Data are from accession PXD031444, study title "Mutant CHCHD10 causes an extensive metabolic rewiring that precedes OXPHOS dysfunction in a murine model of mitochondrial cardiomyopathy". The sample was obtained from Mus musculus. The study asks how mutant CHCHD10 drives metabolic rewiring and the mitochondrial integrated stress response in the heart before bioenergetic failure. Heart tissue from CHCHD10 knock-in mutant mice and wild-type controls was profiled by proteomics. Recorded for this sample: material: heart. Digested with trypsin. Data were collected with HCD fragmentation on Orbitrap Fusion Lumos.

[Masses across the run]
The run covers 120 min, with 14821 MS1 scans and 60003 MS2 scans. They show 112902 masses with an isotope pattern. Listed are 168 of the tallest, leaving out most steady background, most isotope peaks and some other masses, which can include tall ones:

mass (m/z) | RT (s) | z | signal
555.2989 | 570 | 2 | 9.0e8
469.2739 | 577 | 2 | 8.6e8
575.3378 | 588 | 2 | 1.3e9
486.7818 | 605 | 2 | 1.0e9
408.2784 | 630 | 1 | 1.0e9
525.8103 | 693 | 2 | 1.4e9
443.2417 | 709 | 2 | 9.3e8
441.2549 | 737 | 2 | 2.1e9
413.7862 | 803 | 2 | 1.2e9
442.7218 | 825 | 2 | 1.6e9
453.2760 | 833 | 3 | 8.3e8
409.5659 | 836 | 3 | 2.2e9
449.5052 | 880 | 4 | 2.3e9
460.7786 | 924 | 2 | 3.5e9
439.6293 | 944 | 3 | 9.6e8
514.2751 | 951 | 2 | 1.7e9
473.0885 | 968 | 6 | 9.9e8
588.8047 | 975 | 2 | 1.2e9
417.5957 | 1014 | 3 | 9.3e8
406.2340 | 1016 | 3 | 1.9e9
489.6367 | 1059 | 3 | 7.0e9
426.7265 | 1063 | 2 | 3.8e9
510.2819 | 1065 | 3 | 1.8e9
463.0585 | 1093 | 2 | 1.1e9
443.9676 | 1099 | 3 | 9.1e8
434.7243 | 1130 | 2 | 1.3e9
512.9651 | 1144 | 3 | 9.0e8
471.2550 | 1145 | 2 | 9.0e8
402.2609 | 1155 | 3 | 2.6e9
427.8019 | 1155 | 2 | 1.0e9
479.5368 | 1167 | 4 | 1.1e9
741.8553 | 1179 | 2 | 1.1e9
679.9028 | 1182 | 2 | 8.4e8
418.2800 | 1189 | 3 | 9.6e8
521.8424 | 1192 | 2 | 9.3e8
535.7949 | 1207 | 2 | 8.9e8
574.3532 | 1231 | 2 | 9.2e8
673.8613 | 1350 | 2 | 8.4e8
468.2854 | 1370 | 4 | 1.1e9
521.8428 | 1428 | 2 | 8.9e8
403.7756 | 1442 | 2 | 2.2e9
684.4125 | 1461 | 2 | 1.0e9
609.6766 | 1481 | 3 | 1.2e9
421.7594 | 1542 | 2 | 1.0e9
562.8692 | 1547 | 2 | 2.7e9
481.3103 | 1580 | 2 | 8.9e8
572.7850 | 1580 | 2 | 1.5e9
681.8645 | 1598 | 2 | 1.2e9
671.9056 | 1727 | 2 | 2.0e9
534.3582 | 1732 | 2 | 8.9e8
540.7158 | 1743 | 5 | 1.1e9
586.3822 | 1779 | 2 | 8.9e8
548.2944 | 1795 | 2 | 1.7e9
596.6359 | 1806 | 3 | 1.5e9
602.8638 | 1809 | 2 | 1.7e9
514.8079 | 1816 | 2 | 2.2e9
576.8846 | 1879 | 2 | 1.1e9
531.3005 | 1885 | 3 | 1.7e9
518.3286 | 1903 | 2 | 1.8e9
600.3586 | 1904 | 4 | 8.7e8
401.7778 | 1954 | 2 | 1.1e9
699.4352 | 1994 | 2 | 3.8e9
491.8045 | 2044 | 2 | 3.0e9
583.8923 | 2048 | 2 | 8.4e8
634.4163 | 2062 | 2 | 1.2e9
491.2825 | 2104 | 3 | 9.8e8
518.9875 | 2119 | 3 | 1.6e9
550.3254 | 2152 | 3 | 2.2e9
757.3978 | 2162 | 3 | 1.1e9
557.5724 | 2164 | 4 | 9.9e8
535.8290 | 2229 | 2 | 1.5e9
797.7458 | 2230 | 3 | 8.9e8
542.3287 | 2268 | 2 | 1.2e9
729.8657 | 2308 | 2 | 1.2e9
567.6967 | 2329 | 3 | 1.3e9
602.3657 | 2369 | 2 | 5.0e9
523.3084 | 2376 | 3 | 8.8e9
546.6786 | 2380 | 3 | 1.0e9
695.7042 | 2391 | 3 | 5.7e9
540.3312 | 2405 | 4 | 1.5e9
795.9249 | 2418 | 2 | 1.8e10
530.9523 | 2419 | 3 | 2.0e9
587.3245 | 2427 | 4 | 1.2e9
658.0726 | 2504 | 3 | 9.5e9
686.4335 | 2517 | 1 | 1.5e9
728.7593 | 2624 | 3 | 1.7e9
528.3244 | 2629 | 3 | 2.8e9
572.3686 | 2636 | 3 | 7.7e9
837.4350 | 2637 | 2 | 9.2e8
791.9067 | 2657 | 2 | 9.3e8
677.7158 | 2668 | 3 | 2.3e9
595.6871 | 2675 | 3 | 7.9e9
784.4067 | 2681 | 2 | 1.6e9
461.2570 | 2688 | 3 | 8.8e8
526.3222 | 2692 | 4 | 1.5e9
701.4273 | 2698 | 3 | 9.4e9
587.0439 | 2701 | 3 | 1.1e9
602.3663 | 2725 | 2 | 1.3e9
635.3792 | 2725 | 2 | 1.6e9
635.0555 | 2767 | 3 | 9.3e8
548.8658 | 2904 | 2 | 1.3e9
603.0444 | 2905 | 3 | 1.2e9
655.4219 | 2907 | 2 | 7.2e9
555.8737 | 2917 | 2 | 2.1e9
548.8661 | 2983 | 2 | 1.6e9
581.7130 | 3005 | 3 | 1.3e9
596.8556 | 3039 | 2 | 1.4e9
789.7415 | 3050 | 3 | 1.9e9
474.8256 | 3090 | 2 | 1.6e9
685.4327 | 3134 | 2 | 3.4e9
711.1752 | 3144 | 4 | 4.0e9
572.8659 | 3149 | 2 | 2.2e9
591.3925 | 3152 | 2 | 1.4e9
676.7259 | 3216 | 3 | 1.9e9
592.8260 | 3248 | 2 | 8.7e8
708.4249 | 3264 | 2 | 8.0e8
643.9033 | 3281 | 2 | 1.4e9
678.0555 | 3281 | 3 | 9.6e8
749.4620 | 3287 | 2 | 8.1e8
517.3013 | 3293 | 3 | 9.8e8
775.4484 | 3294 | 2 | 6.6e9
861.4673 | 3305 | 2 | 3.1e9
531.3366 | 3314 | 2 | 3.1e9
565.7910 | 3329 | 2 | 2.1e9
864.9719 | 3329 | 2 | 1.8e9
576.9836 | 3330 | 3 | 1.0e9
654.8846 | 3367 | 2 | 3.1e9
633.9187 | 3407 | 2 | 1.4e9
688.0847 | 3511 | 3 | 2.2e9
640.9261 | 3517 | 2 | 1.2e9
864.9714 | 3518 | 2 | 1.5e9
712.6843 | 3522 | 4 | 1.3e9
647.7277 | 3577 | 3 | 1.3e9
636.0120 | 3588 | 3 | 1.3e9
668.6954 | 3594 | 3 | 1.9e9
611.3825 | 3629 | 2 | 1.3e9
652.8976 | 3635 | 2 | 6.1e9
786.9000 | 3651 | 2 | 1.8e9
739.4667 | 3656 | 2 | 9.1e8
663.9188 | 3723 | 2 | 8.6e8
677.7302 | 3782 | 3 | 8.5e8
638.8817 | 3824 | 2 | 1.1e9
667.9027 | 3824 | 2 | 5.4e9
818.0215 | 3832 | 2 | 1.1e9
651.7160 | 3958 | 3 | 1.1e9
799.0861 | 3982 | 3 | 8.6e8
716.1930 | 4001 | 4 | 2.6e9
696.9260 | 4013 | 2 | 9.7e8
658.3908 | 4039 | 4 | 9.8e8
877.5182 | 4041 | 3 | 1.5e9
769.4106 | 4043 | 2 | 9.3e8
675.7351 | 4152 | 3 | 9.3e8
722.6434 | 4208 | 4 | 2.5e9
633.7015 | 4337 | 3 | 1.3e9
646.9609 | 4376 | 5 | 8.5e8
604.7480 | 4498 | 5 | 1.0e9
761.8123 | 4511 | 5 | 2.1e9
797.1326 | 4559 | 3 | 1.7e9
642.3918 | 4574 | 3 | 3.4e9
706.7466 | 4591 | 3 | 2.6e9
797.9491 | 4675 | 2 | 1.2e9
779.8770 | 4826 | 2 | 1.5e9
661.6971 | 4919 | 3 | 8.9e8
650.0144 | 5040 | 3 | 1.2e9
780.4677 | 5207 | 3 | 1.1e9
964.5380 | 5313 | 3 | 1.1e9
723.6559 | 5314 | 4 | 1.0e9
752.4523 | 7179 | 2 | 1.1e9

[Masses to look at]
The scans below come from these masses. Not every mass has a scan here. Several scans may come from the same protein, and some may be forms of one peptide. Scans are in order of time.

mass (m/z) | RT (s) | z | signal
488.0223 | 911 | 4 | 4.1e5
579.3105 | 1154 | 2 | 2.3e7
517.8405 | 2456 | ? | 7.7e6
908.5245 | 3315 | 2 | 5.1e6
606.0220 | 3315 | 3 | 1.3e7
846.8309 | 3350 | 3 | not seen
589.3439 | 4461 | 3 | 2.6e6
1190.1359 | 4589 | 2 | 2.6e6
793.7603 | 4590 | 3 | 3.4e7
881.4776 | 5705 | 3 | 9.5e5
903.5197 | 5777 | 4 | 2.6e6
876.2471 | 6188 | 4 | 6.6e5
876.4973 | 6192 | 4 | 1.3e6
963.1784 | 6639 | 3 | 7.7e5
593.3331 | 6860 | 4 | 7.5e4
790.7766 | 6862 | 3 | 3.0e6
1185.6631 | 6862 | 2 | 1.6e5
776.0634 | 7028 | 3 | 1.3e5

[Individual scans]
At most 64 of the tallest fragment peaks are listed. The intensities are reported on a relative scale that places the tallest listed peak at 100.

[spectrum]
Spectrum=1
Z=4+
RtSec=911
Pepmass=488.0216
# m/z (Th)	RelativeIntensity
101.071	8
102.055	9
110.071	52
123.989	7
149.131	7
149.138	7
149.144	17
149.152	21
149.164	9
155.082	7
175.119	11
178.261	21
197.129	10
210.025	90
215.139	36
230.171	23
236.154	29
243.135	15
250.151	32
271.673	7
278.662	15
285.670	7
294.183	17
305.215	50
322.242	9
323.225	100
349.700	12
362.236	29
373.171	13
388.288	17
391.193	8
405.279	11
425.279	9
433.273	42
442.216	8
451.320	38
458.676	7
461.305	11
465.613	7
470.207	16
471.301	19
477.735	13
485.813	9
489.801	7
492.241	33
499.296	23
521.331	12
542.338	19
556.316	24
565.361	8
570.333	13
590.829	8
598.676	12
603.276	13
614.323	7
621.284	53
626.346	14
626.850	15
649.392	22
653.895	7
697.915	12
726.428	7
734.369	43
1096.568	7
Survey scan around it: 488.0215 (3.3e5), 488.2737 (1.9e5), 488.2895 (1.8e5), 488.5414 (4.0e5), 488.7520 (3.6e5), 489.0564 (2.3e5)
Ion assignments: 451.320: y1 +K(tmtpro), 425.279: y4²⁺ +IRE, 489.801: y5²⁺ +E, 590.829: y7²⁺ +SD, 626.346: y8²⁺ +A, 433.273: b1 +(tmtpro)-Q, 570.333: b2 +H, 285.670: b2²⁺, 349.700: b3²⁺ +Q, 477.735: b6-NH3²⁺, 405.279: a1, 542.338: a2, 101.071: Imm-Q, 102.055: Imm-E, 110.071: Imm-H, 305.215: cleaved tag, 626.850: y8²⁺ M+1
Sequence: (tmtpro)-QHQASDEIREK(tmtpro) (confidence 99%)
Protein: Spectrin beta chain, erythrocytic (Sptb, P15508)

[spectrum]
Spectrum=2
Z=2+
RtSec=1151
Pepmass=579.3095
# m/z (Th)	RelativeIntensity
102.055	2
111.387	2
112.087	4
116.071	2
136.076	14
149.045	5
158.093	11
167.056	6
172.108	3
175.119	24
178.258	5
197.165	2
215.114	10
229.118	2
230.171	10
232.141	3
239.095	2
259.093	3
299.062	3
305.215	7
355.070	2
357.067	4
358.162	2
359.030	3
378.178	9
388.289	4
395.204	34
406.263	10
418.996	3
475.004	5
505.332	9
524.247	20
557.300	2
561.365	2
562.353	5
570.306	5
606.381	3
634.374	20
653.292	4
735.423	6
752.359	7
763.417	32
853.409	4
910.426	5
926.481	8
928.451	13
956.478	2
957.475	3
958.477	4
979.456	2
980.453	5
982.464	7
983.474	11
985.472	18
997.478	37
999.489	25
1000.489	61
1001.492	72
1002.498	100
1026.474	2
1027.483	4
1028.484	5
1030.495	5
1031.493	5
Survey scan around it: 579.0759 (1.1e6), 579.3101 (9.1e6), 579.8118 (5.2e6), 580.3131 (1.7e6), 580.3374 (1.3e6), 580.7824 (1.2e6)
Ion assignments: 175.119: y1 +R, 232.141: y2 +G, 395.204: y3 +Y, 524.247: y4 +E, 653.292: y5 +E, 752.359: y6 +V, 406.263: b1 +(tmtpro)-T, 505.332: b2 +V, 634.374: b3 +E, 763.417: b4 +E, 926.481: b5 +Y, 158.093: y1-NH3, 215.114: y2-NH3, 378.178: y3-NH3, 606.381: a3, 735.423: a4, 570.306: p-H2O²⁺, 358.162: int(VEE), 102.055: Imm-E, 112.087: Imm-R-NH3, 136.076: Imm-Y, 305.215: cleaved tag
Sequence: (tmtpro)-TVEEYGR (confidence 99%)
Protein: Spectrin beta chain, erythrocytic (Sptb, P15508)

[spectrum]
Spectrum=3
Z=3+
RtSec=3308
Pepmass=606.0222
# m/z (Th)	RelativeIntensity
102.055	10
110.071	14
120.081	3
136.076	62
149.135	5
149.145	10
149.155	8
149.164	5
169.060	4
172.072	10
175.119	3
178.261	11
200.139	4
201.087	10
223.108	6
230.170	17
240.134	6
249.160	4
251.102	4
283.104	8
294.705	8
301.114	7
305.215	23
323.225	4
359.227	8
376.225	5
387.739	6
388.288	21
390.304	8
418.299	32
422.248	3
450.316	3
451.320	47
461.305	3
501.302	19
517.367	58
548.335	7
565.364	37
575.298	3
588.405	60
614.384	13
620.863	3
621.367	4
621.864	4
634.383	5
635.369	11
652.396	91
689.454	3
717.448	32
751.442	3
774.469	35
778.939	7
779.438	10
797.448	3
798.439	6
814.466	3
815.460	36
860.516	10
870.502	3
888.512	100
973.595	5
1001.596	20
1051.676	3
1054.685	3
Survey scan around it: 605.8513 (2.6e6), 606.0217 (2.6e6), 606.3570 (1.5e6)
Ion assignments: 451.320: y1 +K(tmtpro), 565.364: y2 +N, 652.396: y3 +S, 815.460: y4 +Y, 418.299: b1 +(tmtpro)-L, 517.367: b2 +V, 588.405: b3 +A, 717.448: b4 +E, 774.469: b5 +G, 888.512: b6 +N, 1001.596: b7 +L, 548.335: y2-NH3, 634.383: y3-H2O, 635.369: y3-NH3, 797.448: y4-H2O, 798.439: y4-NH3, 870.502: b6-H2O, 390.304: a1, 689.454: a4, 860.516: a6, 973.595: a7, 172.072: int(GN), 201.087: int(AE), 223.108: int(YS-CO), 251.102: int(YS), 283.104: int(EGN-H2O), 301.114: int(EGN), 102.055: Imm-E, 136.076: Imm-Y, 305.215: cleaved tag
Sequence: (tmtpro)-LVAEGNLYSNK(tmtpro) (confidence 99%)
Protein: Spectrin beta chain, erythrocytic (Sptb, P15508)

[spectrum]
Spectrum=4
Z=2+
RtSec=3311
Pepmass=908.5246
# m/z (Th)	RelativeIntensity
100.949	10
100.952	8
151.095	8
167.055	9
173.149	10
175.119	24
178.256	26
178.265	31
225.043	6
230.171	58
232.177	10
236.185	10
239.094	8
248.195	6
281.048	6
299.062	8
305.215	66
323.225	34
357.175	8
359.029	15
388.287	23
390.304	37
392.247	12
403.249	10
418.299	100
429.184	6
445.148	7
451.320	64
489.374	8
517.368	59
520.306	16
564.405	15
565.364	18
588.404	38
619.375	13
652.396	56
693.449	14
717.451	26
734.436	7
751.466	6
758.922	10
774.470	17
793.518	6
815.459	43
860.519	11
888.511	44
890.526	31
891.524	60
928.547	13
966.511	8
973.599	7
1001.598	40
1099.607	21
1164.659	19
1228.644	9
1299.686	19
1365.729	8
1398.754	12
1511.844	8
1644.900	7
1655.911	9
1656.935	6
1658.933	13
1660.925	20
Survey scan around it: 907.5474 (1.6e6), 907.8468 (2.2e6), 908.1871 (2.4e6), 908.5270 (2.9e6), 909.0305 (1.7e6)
Same neutral mass as scan 3, in a different charge state and at about the same time. Recurring here: that scan's b4, b5, b6, b7, y1, y2, y3 and y4.
Ion assignments: 451.320: y1 +K(tmtpro), 565.364: y2 +N, 652.396: y3 +S, 815.459: y4 +Y, 928.547: y5 +L, 1099.607: y7 +GN, 1228.644: y8 +E, 1299.686: y9 +A, 1398.754: y10 +V, 418.299: b1 +(tmtpro)-L, 517.368: b2 +V, 588.404: b3 +A, 717.451: b4 +E, 774.470: b5 +G, 888.511: b6 +N, 1001.598: b7 +L, 1164.659: b8 +Y, 1365.729: b10 +SN, 390.304: a1, 489.374: a2, 860.519: a6, 973.599: a7, 357.175: int(VAEG), 305.215: cleaved tag
Sequence: (tmtpro)-LVAEGNLYSNK(tmtpro) (confidence 99%)
Protein: Spectrin beta chain, erythrocytic (Sptb, P15508)

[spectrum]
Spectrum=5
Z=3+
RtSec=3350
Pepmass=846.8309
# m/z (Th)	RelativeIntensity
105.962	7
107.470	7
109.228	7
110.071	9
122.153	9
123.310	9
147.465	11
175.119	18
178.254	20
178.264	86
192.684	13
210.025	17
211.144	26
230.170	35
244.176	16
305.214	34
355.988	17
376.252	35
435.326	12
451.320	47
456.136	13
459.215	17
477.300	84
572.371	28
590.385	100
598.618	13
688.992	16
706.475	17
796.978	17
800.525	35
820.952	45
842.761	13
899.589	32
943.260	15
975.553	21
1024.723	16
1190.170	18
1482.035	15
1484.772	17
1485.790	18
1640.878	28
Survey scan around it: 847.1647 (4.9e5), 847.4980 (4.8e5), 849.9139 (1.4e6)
Ion assignments: no ion series assigned
Sequence: unassigned

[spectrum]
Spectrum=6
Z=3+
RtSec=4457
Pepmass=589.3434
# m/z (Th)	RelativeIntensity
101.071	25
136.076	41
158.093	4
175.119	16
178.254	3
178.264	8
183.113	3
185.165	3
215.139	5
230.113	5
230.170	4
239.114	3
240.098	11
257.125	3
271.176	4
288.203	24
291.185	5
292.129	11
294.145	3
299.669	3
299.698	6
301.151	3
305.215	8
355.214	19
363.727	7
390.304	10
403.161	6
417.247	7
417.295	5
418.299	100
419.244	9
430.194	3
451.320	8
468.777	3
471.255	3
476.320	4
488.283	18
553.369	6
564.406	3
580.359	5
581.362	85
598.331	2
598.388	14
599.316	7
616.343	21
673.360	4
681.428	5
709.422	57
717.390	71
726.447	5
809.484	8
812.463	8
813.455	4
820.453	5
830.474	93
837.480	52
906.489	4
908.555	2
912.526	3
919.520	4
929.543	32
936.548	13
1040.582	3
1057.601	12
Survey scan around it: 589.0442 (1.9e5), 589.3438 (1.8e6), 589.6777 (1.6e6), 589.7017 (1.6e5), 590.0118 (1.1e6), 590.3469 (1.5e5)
Ion assignments: 175.119: y1 +R, 288.203: y2 +L, 417.247: y3 +E, 488.283: y4 +A, 616.343: y5 +Q, 717.390: y6 +T, 830.474: y7 +L, 929.543: y8 +V, 1057.601: y9 +Q, 418.299: b1 +(tmtpro)-L, 581.362: b2 +Y, 709.422: b3 +Q, 837.480: b4 +Q, 936.548: b5 +V, 158.093: y1-NH3, 271.176: y2-NH3, 471.255: y4-NH3, 598.331: y5-H2O, 599.316: y5-NH3, 299.669: y5-H2O²⁺, 812.463: y7-H2O, 1040.582: y9-NH3, 820.453: b4-NH3, 919.520: b5-NH3, 390.304: a1, 553.369: a2, 681.428: a3, 809.484: a4, 908.555: a5, 215.139: int(LT), 230.113: int(TQ), 257.125: int(QQ), 292.129: int(YQ), 301.151: int(TQA), 430.194: int(TQAE), 101.071: Imm-Q, 136.076: Imm-Y, 305.215: cleaved tag
Sequence: (tmtpro)-LYQQVLTQAELR (confidence 99%)
Protein: Spectrin beta chain, erythrocytic (Sptb, P15508)

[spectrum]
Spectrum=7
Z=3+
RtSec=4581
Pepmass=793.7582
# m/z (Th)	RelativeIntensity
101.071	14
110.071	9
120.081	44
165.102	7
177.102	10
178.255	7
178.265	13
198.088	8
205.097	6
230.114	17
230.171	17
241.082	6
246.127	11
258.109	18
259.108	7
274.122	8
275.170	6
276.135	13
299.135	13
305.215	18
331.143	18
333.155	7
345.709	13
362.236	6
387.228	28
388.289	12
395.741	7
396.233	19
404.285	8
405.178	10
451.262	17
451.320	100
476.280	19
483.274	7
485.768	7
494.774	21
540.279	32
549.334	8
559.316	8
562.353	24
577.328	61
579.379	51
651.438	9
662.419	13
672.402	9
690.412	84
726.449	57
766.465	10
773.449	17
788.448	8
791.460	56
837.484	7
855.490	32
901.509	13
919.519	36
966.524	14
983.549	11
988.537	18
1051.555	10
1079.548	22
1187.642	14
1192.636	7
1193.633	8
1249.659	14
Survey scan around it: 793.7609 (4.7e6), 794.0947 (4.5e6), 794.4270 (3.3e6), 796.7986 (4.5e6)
Ion assignments: 451.320: y1 +K(tmtpro), 579.379: y2 +Q, 726.449: y3 +F, 855.490: y4 +E, 983.549: y5 +Q, 1187.642: y7 +GF, 362.236: b1 +(tmtpro)-G, 476.280: b2 +N, 577.328: b3 +T, 690.412: b4 +L, 791.460: b5 +T, 919.519: b6 +Q, 1079.548: b7 +C(cam), 1192.636: b8 +L, 1249.659: b9 +G, 562.353: y2-NH3, 837.484: y4-H2O, 966.524: y5-NH3, 483.274: y5-H2O²⁺, 559.316: b3-H2O, 672.402: b4-H2O, 773.449: b5-H2O, 901.509: b6-H2O, 549.334: a3, 662.419: a4, 1051.555: a7, 177.102: int(GF-CO), 205.097: int(GF), 230.114: int(TQ), 246.127: int(C(cam)L-CO), 258.109: int(QE), 274.122: int(C(cam)L), 276.135: int(FQ), 331.143: int(C(cam)LG), 333.155: int(GFQ), 405.178: int(FQE), 101.071: Imm-Q, 120.081: Imm-F, 305.215: cleaved tag, 1193.633: b8 M+1
Sequence: (tmtpro)-GNTLTQC(cam)LGFQEFQK(tmtpro) (confidence 99%)
Protein: Spectrin beta chain, erythrocytic (Sptb, P15508)

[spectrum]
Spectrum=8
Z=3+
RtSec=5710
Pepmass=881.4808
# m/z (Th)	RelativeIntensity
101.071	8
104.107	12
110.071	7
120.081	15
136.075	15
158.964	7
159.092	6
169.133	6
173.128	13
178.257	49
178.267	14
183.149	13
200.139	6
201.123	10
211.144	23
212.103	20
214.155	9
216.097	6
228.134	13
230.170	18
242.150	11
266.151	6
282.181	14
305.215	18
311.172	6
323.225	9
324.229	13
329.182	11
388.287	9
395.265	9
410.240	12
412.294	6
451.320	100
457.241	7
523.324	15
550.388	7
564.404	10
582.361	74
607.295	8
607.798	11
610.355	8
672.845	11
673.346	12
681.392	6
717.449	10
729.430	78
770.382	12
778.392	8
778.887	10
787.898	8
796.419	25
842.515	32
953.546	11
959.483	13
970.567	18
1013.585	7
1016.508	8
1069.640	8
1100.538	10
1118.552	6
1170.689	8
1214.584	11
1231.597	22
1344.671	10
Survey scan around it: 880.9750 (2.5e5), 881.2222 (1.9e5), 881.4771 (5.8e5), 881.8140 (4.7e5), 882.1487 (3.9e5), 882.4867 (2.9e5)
Ion assignments: 451.320: y1 +K(tmtpro), 582.361: y2 +M, 729.430: y3 +F, 842.515: y4 +L, 970.567: y5 +Q, 1069.640: y6 +V, 1170.689: y7 +T, 211.144: b2 +LP, 324.229: b3 +L, 395.265: b4 +A, 523.324: b5 +Q, 610.355: b6 +S, 681.392: b7 +A, 796.419: b8 +D, 959.483: b9 +Y, 1016.508: b10 +G, 1231.597: b12 +TN, 1344.671: b13 +L, 953.546: y5-NH3, 183.149: a2, 173.128: int(TV-CO), 200.139: int(NL-CO), 201.123: int(TV), 214.155: int(LQ-CO), 216.097: int(QS), 228.134: int(NL), 242.150: int(LQ), 282.181: int(PLA), 311.172: int(TNL-H2O), 329.182: int(TNL), 410.240: int(PLAQ), 457.241: int(TNLQ), 101.071: Imm-Q, 120.081: Imm-F, 136.075: Imm-Y, 305.215: cleaved tag
Sequence: LPLAQSADYGTNLQTVQLFMK(tmtpro) (confidence 99%)
Protein: Spectrin beta chain, erythrocytic (Sptb, P15508)

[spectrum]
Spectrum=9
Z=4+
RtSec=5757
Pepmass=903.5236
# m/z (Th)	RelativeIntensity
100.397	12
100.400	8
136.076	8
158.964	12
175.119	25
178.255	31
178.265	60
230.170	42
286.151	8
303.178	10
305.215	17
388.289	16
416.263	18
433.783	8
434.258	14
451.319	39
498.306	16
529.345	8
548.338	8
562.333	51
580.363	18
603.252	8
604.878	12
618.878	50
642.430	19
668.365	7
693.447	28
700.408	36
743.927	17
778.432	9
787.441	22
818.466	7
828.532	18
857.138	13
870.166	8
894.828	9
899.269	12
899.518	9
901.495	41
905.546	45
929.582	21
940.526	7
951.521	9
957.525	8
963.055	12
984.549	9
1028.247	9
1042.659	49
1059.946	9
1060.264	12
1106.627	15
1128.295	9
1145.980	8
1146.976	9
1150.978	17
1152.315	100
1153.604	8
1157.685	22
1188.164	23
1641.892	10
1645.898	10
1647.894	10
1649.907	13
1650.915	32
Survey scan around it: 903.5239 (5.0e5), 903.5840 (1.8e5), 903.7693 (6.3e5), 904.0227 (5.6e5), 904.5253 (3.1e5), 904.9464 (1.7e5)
Ion assignments: 175.119: y1 +R, 303.178: y2 +Q, 416.263: y3 +L, 529.345: y4 +I, 642.430: y5 +L, 828.532: y7 +SV, 929.582: y8 +T, 1042.659: y9 +L, 1157.685: y10 +D, 905.546: y13²⁺ +YGK(tmtpro), 963.055: y14²⁺ +D, 1106.627: y17²⁺ +SSL, 1188.164: y18²⁺ +Y, 1059.946: y22³⁺, 434.258: b1 +(tmtpro)-E, 433.783: b2²⁺ +K(tmtpro), 498.306: b3²⁺ +E, 562.333: b4²⁺ +Q, 618.878: b5²⁺ +I, 700.408: b6²⁺ +Y, 743.927: b7²⁺ +S, 787.441: b8²⁺ +S, 901.495: b10²⁺ +LD, 857.138: b14³⁺, 894.828: b15³⁺ +L, 957.525: b17³⁺ +TS, 1028.247: b19³⁺ +VL, 286.151: y2-NH3, 778.432: b8-H2O²⁺, 899.269: p-NH3⁴⁺, 548.338: int(K(tmtpro)D), 136.076: Imm-Y, 305.215: cleaved tag, 899.518: p-NH3⁴⁺ M+1
Sequence: (tmtpro)-EK(tmtpro)EQIYSSLDYGK(tmtpro)DLTSVLILQR (confidence 99%)
Protein: Spectrin beta chain, erythrocytic (Sptb, P15508)

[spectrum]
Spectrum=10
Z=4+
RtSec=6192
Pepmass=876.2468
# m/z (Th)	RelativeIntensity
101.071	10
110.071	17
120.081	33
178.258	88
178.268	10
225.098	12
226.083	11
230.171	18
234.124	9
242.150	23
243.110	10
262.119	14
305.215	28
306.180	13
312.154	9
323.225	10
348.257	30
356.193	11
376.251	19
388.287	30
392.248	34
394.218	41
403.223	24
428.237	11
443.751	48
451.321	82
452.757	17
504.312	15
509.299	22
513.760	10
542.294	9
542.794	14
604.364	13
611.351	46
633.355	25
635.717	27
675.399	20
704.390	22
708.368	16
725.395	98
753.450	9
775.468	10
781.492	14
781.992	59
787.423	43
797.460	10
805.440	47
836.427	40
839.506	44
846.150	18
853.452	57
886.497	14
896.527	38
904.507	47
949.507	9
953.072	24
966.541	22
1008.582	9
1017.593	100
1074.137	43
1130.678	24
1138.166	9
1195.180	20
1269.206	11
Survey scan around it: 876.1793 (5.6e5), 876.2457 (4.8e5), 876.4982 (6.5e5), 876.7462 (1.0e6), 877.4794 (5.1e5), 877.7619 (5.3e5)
Ion assignments: 451.321: y1 +K(tmtpro), 611.351: y2 +C(cam), 306.180: y2²⁺, 725.395: y3 +N, 853.452: y4 +Q, 966.541: y5 +L, 376.251: b1 +(tmtpro)-A, 504.312: b2 +Q, 633.355: b3 +E, 704.390: b4 +A, 805.440: b5 +T, 904.507: b6 +V, 1017.593: b7 +L, 1130.678: b8 +L, 781.992: b9²⁺ +K(tmtpro), 839.506: b10²⁺ +D, 896.527: b11²⁺ +N, 953.072: b12²⁺ +L, 1074.137: b14²⁺ +EL, 1138.166: b15²⁺ +Q, 1195.180: b16²⁺ +N, 708.368: y3-NH3, 836.427: y4-NH3, 949.507: y5-NH3, 787.423: b5-H2O, 886.497: b6-H2O, 1008.582: b13-H2O²⁺, 348.257: a1, 234.124: int(NF-CO), 242.150: int(LQ), 243.110: int(QN), 262.119: int(NF), 356.193: int(LQN), 775.468: int(LK(tmtpro)DN), 101.071: Imm-Q, 120.081: Imm-F, 305.215: cleaved tag
Sequence: (tmtpro)-AQEATVLLK(tmtpro)DNLELQNFLQNC(cam)K(tmtpro) (confidence 99%)
Protein: Spectrin beta chain, erythrocytic (Sptb, P15508)

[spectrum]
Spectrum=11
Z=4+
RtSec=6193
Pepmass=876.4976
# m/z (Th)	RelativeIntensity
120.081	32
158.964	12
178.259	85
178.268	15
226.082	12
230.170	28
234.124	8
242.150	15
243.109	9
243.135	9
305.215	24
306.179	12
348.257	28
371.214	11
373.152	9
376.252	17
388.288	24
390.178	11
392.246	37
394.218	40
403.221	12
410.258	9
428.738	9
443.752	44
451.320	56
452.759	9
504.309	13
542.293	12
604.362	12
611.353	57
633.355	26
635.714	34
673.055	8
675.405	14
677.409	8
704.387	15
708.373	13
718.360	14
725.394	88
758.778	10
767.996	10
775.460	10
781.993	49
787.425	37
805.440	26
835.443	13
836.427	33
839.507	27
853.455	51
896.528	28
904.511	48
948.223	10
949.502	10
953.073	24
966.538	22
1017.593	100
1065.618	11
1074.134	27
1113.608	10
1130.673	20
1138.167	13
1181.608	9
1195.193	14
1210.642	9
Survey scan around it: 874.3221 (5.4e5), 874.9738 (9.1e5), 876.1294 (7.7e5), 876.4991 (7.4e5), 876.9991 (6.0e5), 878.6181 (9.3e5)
Ion assignments: 451.320: y1 +K(tmtpro), 611.353: y2 +C(cam), 306.179: y2²⁺, 725.394: y3 +N, 853.455: y4 +Q, 966.538: y5 +L, 1113.608: y6 +F, 376.252: b1 +(tmtpro)-A, 504.309: b2 +Q, 633.355: b3 +E, 704.387: b4 +A, 805.440: b5 +T, 904.511: b6 +V, 1017.593: b7 +L, 1130.673: b8 +L, 781.993: b9²⁺ +K(tmtpro), 839.507: b10²⁺ +D, 896.528: b11²⁺ +N, 953.073: b12²⁺ +L, 1074.134: b14²⁺ +EL, 1138.167: b15²⁺ +Q, 1195.193: b16²⁺ +N, 708.373: y3-NH3, 835.443: y4-H2O, 836.427: y4-NH3, 787.425: b5-H2O, 1065.618: b14-NH3²⁺, 348.257: a1, 242.150: int(LQ), 243.109: int(QN), 243.135: int(LE), 390.178: int(QNF), 775.460: int(LK(tmtpro)DN), 120.081: Imm-F, 305.215: cleaved tag
Sequence: (tmtpro)-AQEATVLLK(tmtpro)DNLELQNFLQNC(cam)K(tmtpro) isolated at M+1 (confidence 99%)
Protein: Spectrin beta chain, erythrocytic (Sptb, P15508)

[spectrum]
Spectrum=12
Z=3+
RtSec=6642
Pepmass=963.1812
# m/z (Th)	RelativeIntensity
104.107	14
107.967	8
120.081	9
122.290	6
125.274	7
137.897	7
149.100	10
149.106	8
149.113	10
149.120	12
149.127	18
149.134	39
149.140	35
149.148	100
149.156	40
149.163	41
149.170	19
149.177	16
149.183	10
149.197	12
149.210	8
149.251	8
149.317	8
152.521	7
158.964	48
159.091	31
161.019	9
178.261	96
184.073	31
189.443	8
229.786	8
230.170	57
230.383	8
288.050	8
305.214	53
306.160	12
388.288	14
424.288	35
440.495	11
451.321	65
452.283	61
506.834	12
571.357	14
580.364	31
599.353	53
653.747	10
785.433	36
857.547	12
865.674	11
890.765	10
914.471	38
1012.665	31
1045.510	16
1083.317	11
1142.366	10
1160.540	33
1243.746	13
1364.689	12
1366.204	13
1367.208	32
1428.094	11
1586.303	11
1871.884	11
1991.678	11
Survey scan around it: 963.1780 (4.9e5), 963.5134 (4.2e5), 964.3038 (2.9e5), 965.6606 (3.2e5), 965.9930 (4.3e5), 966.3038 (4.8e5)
Ion assignments: 451.321: y1 +K(tmtpro), 580.364: y2 +E, 1012.665: y3 +K(tmtpro), 506.834: y3²⁺, 452.283: b1 +(tmtpro)-F, 599.353: b2 +F, 785.433: b3 +W, 914.471: b4 +E, 1045.510: b5 +M, 1160.540: b6 +D, 424.288: a1, 571.357: a2, 120.081: Imm-F, 159.091: Imm-W, 305.214: cleaved tag
Sequence: (tmtpro)-FFWEMDEAESWIK(tmtpro)EK(tmtpro) (confidence 99%)
Protein: Spectrin beta chain, erythrocytic (Sptb, P15508)

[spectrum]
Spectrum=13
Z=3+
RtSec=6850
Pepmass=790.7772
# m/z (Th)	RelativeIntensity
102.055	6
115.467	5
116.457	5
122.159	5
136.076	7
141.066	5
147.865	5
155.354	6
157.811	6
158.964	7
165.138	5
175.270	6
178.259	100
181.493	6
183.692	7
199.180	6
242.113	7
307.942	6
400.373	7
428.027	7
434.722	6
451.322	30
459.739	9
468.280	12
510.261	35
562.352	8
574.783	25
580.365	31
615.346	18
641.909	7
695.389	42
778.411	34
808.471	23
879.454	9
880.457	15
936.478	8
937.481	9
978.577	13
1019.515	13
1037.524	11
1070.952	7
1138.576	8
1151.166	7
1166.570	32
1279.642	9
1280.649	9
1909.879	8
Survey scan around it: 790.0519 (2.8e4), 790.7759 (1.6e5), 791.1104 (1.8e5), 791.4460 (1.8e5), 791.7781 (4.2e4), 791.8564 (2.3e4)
Ion assignments: 451.322: y1 +K(tmtpro), 580.365: y2 +E, 695.389: y3 +D, 808.471: y4 +I, 978.577: y6 +GL, 468.280: b1 +(tmtpro)-Y, 615.346: b2 +F, 778.411: b3 +Y, 879.454: b4 +T, 936.478: b5 +G, 1037.524: b6 +T, 1166.570: b7 +E, 1279.642: b8 +I, 562.352: y2-H2O, 1019.515: b6-H2O, 1138.576: a7, 102.055: Imm-E, 136.076: Imm-Y, 937.481: b5 M+1, 1280.649: b8 M+1
Sequence: (tmtpro)-YFYTGTEILGLIDEK(tmtpro) (confidence 99%)
Protein: Spectrin beta chain, erythrocytic (Sptb, P15508)

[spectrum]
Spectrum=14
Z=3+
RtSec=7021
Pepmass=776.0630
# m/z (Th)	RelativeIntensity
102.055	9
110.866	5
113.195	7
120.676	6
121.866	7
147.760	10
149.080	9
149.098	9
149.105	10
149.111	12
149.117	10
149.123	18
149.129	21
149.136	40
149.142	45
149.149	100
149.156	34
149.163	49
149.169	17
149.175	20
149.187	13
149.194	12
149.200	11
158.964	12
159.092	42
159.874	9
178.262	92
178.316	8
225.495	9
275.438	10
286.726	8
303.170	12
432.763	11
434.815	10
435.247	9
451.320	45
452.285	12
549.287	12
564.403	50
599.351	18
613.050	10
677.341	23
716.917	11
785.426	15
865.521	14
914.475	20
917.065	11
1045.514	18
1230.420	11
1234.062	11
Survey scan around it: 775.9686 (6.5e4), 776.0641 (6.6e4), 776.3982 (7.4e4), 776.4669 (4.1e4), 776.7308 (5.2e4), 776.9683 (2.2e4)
Relative to scan 12, the neutral mass is about 561.35 Da lighter. Recurring here: scan 12's b1, b2, b3, b4, b5 and y1.
Ion assignments: 451.320: y1 +K(tmtpro), 564.403: y2 +I, 452.285: b1 +(tmtpro)-F, 599.351: b2 +F, 785.426: b3 +W, 914.475: b4 +E, 1045.514: b5 +M, 102.055: Imm-E, 159.092: Imm-W
Sequence: (tmtpro)-FFWEMDEAESWIK(tmtpro) (confidence 90%)
Protein: Spectrin beta chain, erythrocytic (Sptb, P15508)

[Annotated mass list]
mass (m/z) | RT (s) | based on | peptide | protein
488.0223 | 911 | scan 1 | (tmtpro)-QHQASDEIREK(tmtpro) | Sptb
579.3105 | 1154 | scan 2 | (tmtpro)-TVEEYGR | Sptb
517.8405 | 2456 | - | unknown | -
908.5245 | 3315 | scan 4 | (tmtpro)-LVAEGNLYSNK(tmtpro) | Sptb
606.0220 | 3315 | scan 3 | (tmtpro)-LVAEGNLYSNK(tmtpro) | Sptb
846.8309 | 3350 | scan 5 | unknown | -
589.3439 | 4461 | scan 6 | (tmtpro)-LYQQVLTQAELR | Sptb
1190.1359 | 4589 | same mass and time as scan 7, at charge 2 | (tmtpro)-GNTLTQC(cam)LGFQEFQK(tmtpro) | Sptb
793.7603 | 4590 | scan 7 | (tmtpro)-GNTLTQC(cam)LGFQEFQK(tmtpro) | Sptb
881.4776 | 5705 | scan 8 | LPLAQSADYGTNLQTVQLFMK(tmtpro) | Sptb
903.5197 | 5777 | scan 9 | (tmtpro)-EK(tmtpro)EQIYSSLDYGK(tmtpro)DLTSVLILQR | Sptb
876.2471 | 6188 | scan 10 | (tmtpro)-AQEATVLLK(tmtpro)DNLELQNFLQNC(cam)K(tmtpro) | Sptb
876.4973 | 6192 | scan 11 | (tmtpro)-AQEATVLLK(tmtpro)DNLELQNFLQNC(cam)K(tmtpro) isolated at M+1 | Sptb
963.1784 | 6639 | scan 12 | (tmtpro)-FFWEMDEAESWIK(tmtpro)EK(tmtpro) | Sptb
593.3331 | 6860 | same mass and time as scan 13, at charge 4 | (tmtpro)-YFYTGTEILGLIDEK(tmtpro) | Sptb
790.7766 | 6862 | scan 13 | (tmtpro)-YFYTGTEILGLIDEK(tmtpro) | Sptb
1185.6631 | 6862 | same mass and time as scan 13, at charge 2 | (tmtpro)-YFYTGTEILGLIDEK(tmtpro) | Sptb
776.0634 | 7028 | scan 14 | (tmtpro)-FFWEMDEAESWIK(tmtpro) | Sptb

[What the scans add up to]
- Scans 1, 2, 3, 4, 6, 7, 8, 9, 10, 11, 12, 13 and 14: 11 peptides of Spectrin beta chain, erythrocytic (Sptb, P15508). These scans cover residues 634-669, 821-832, 1153-1167, 1226-1236, 1255-1276, 1490-1510, 1624-1630, 1793-1807 and 1964-1974 of its 2128 residues.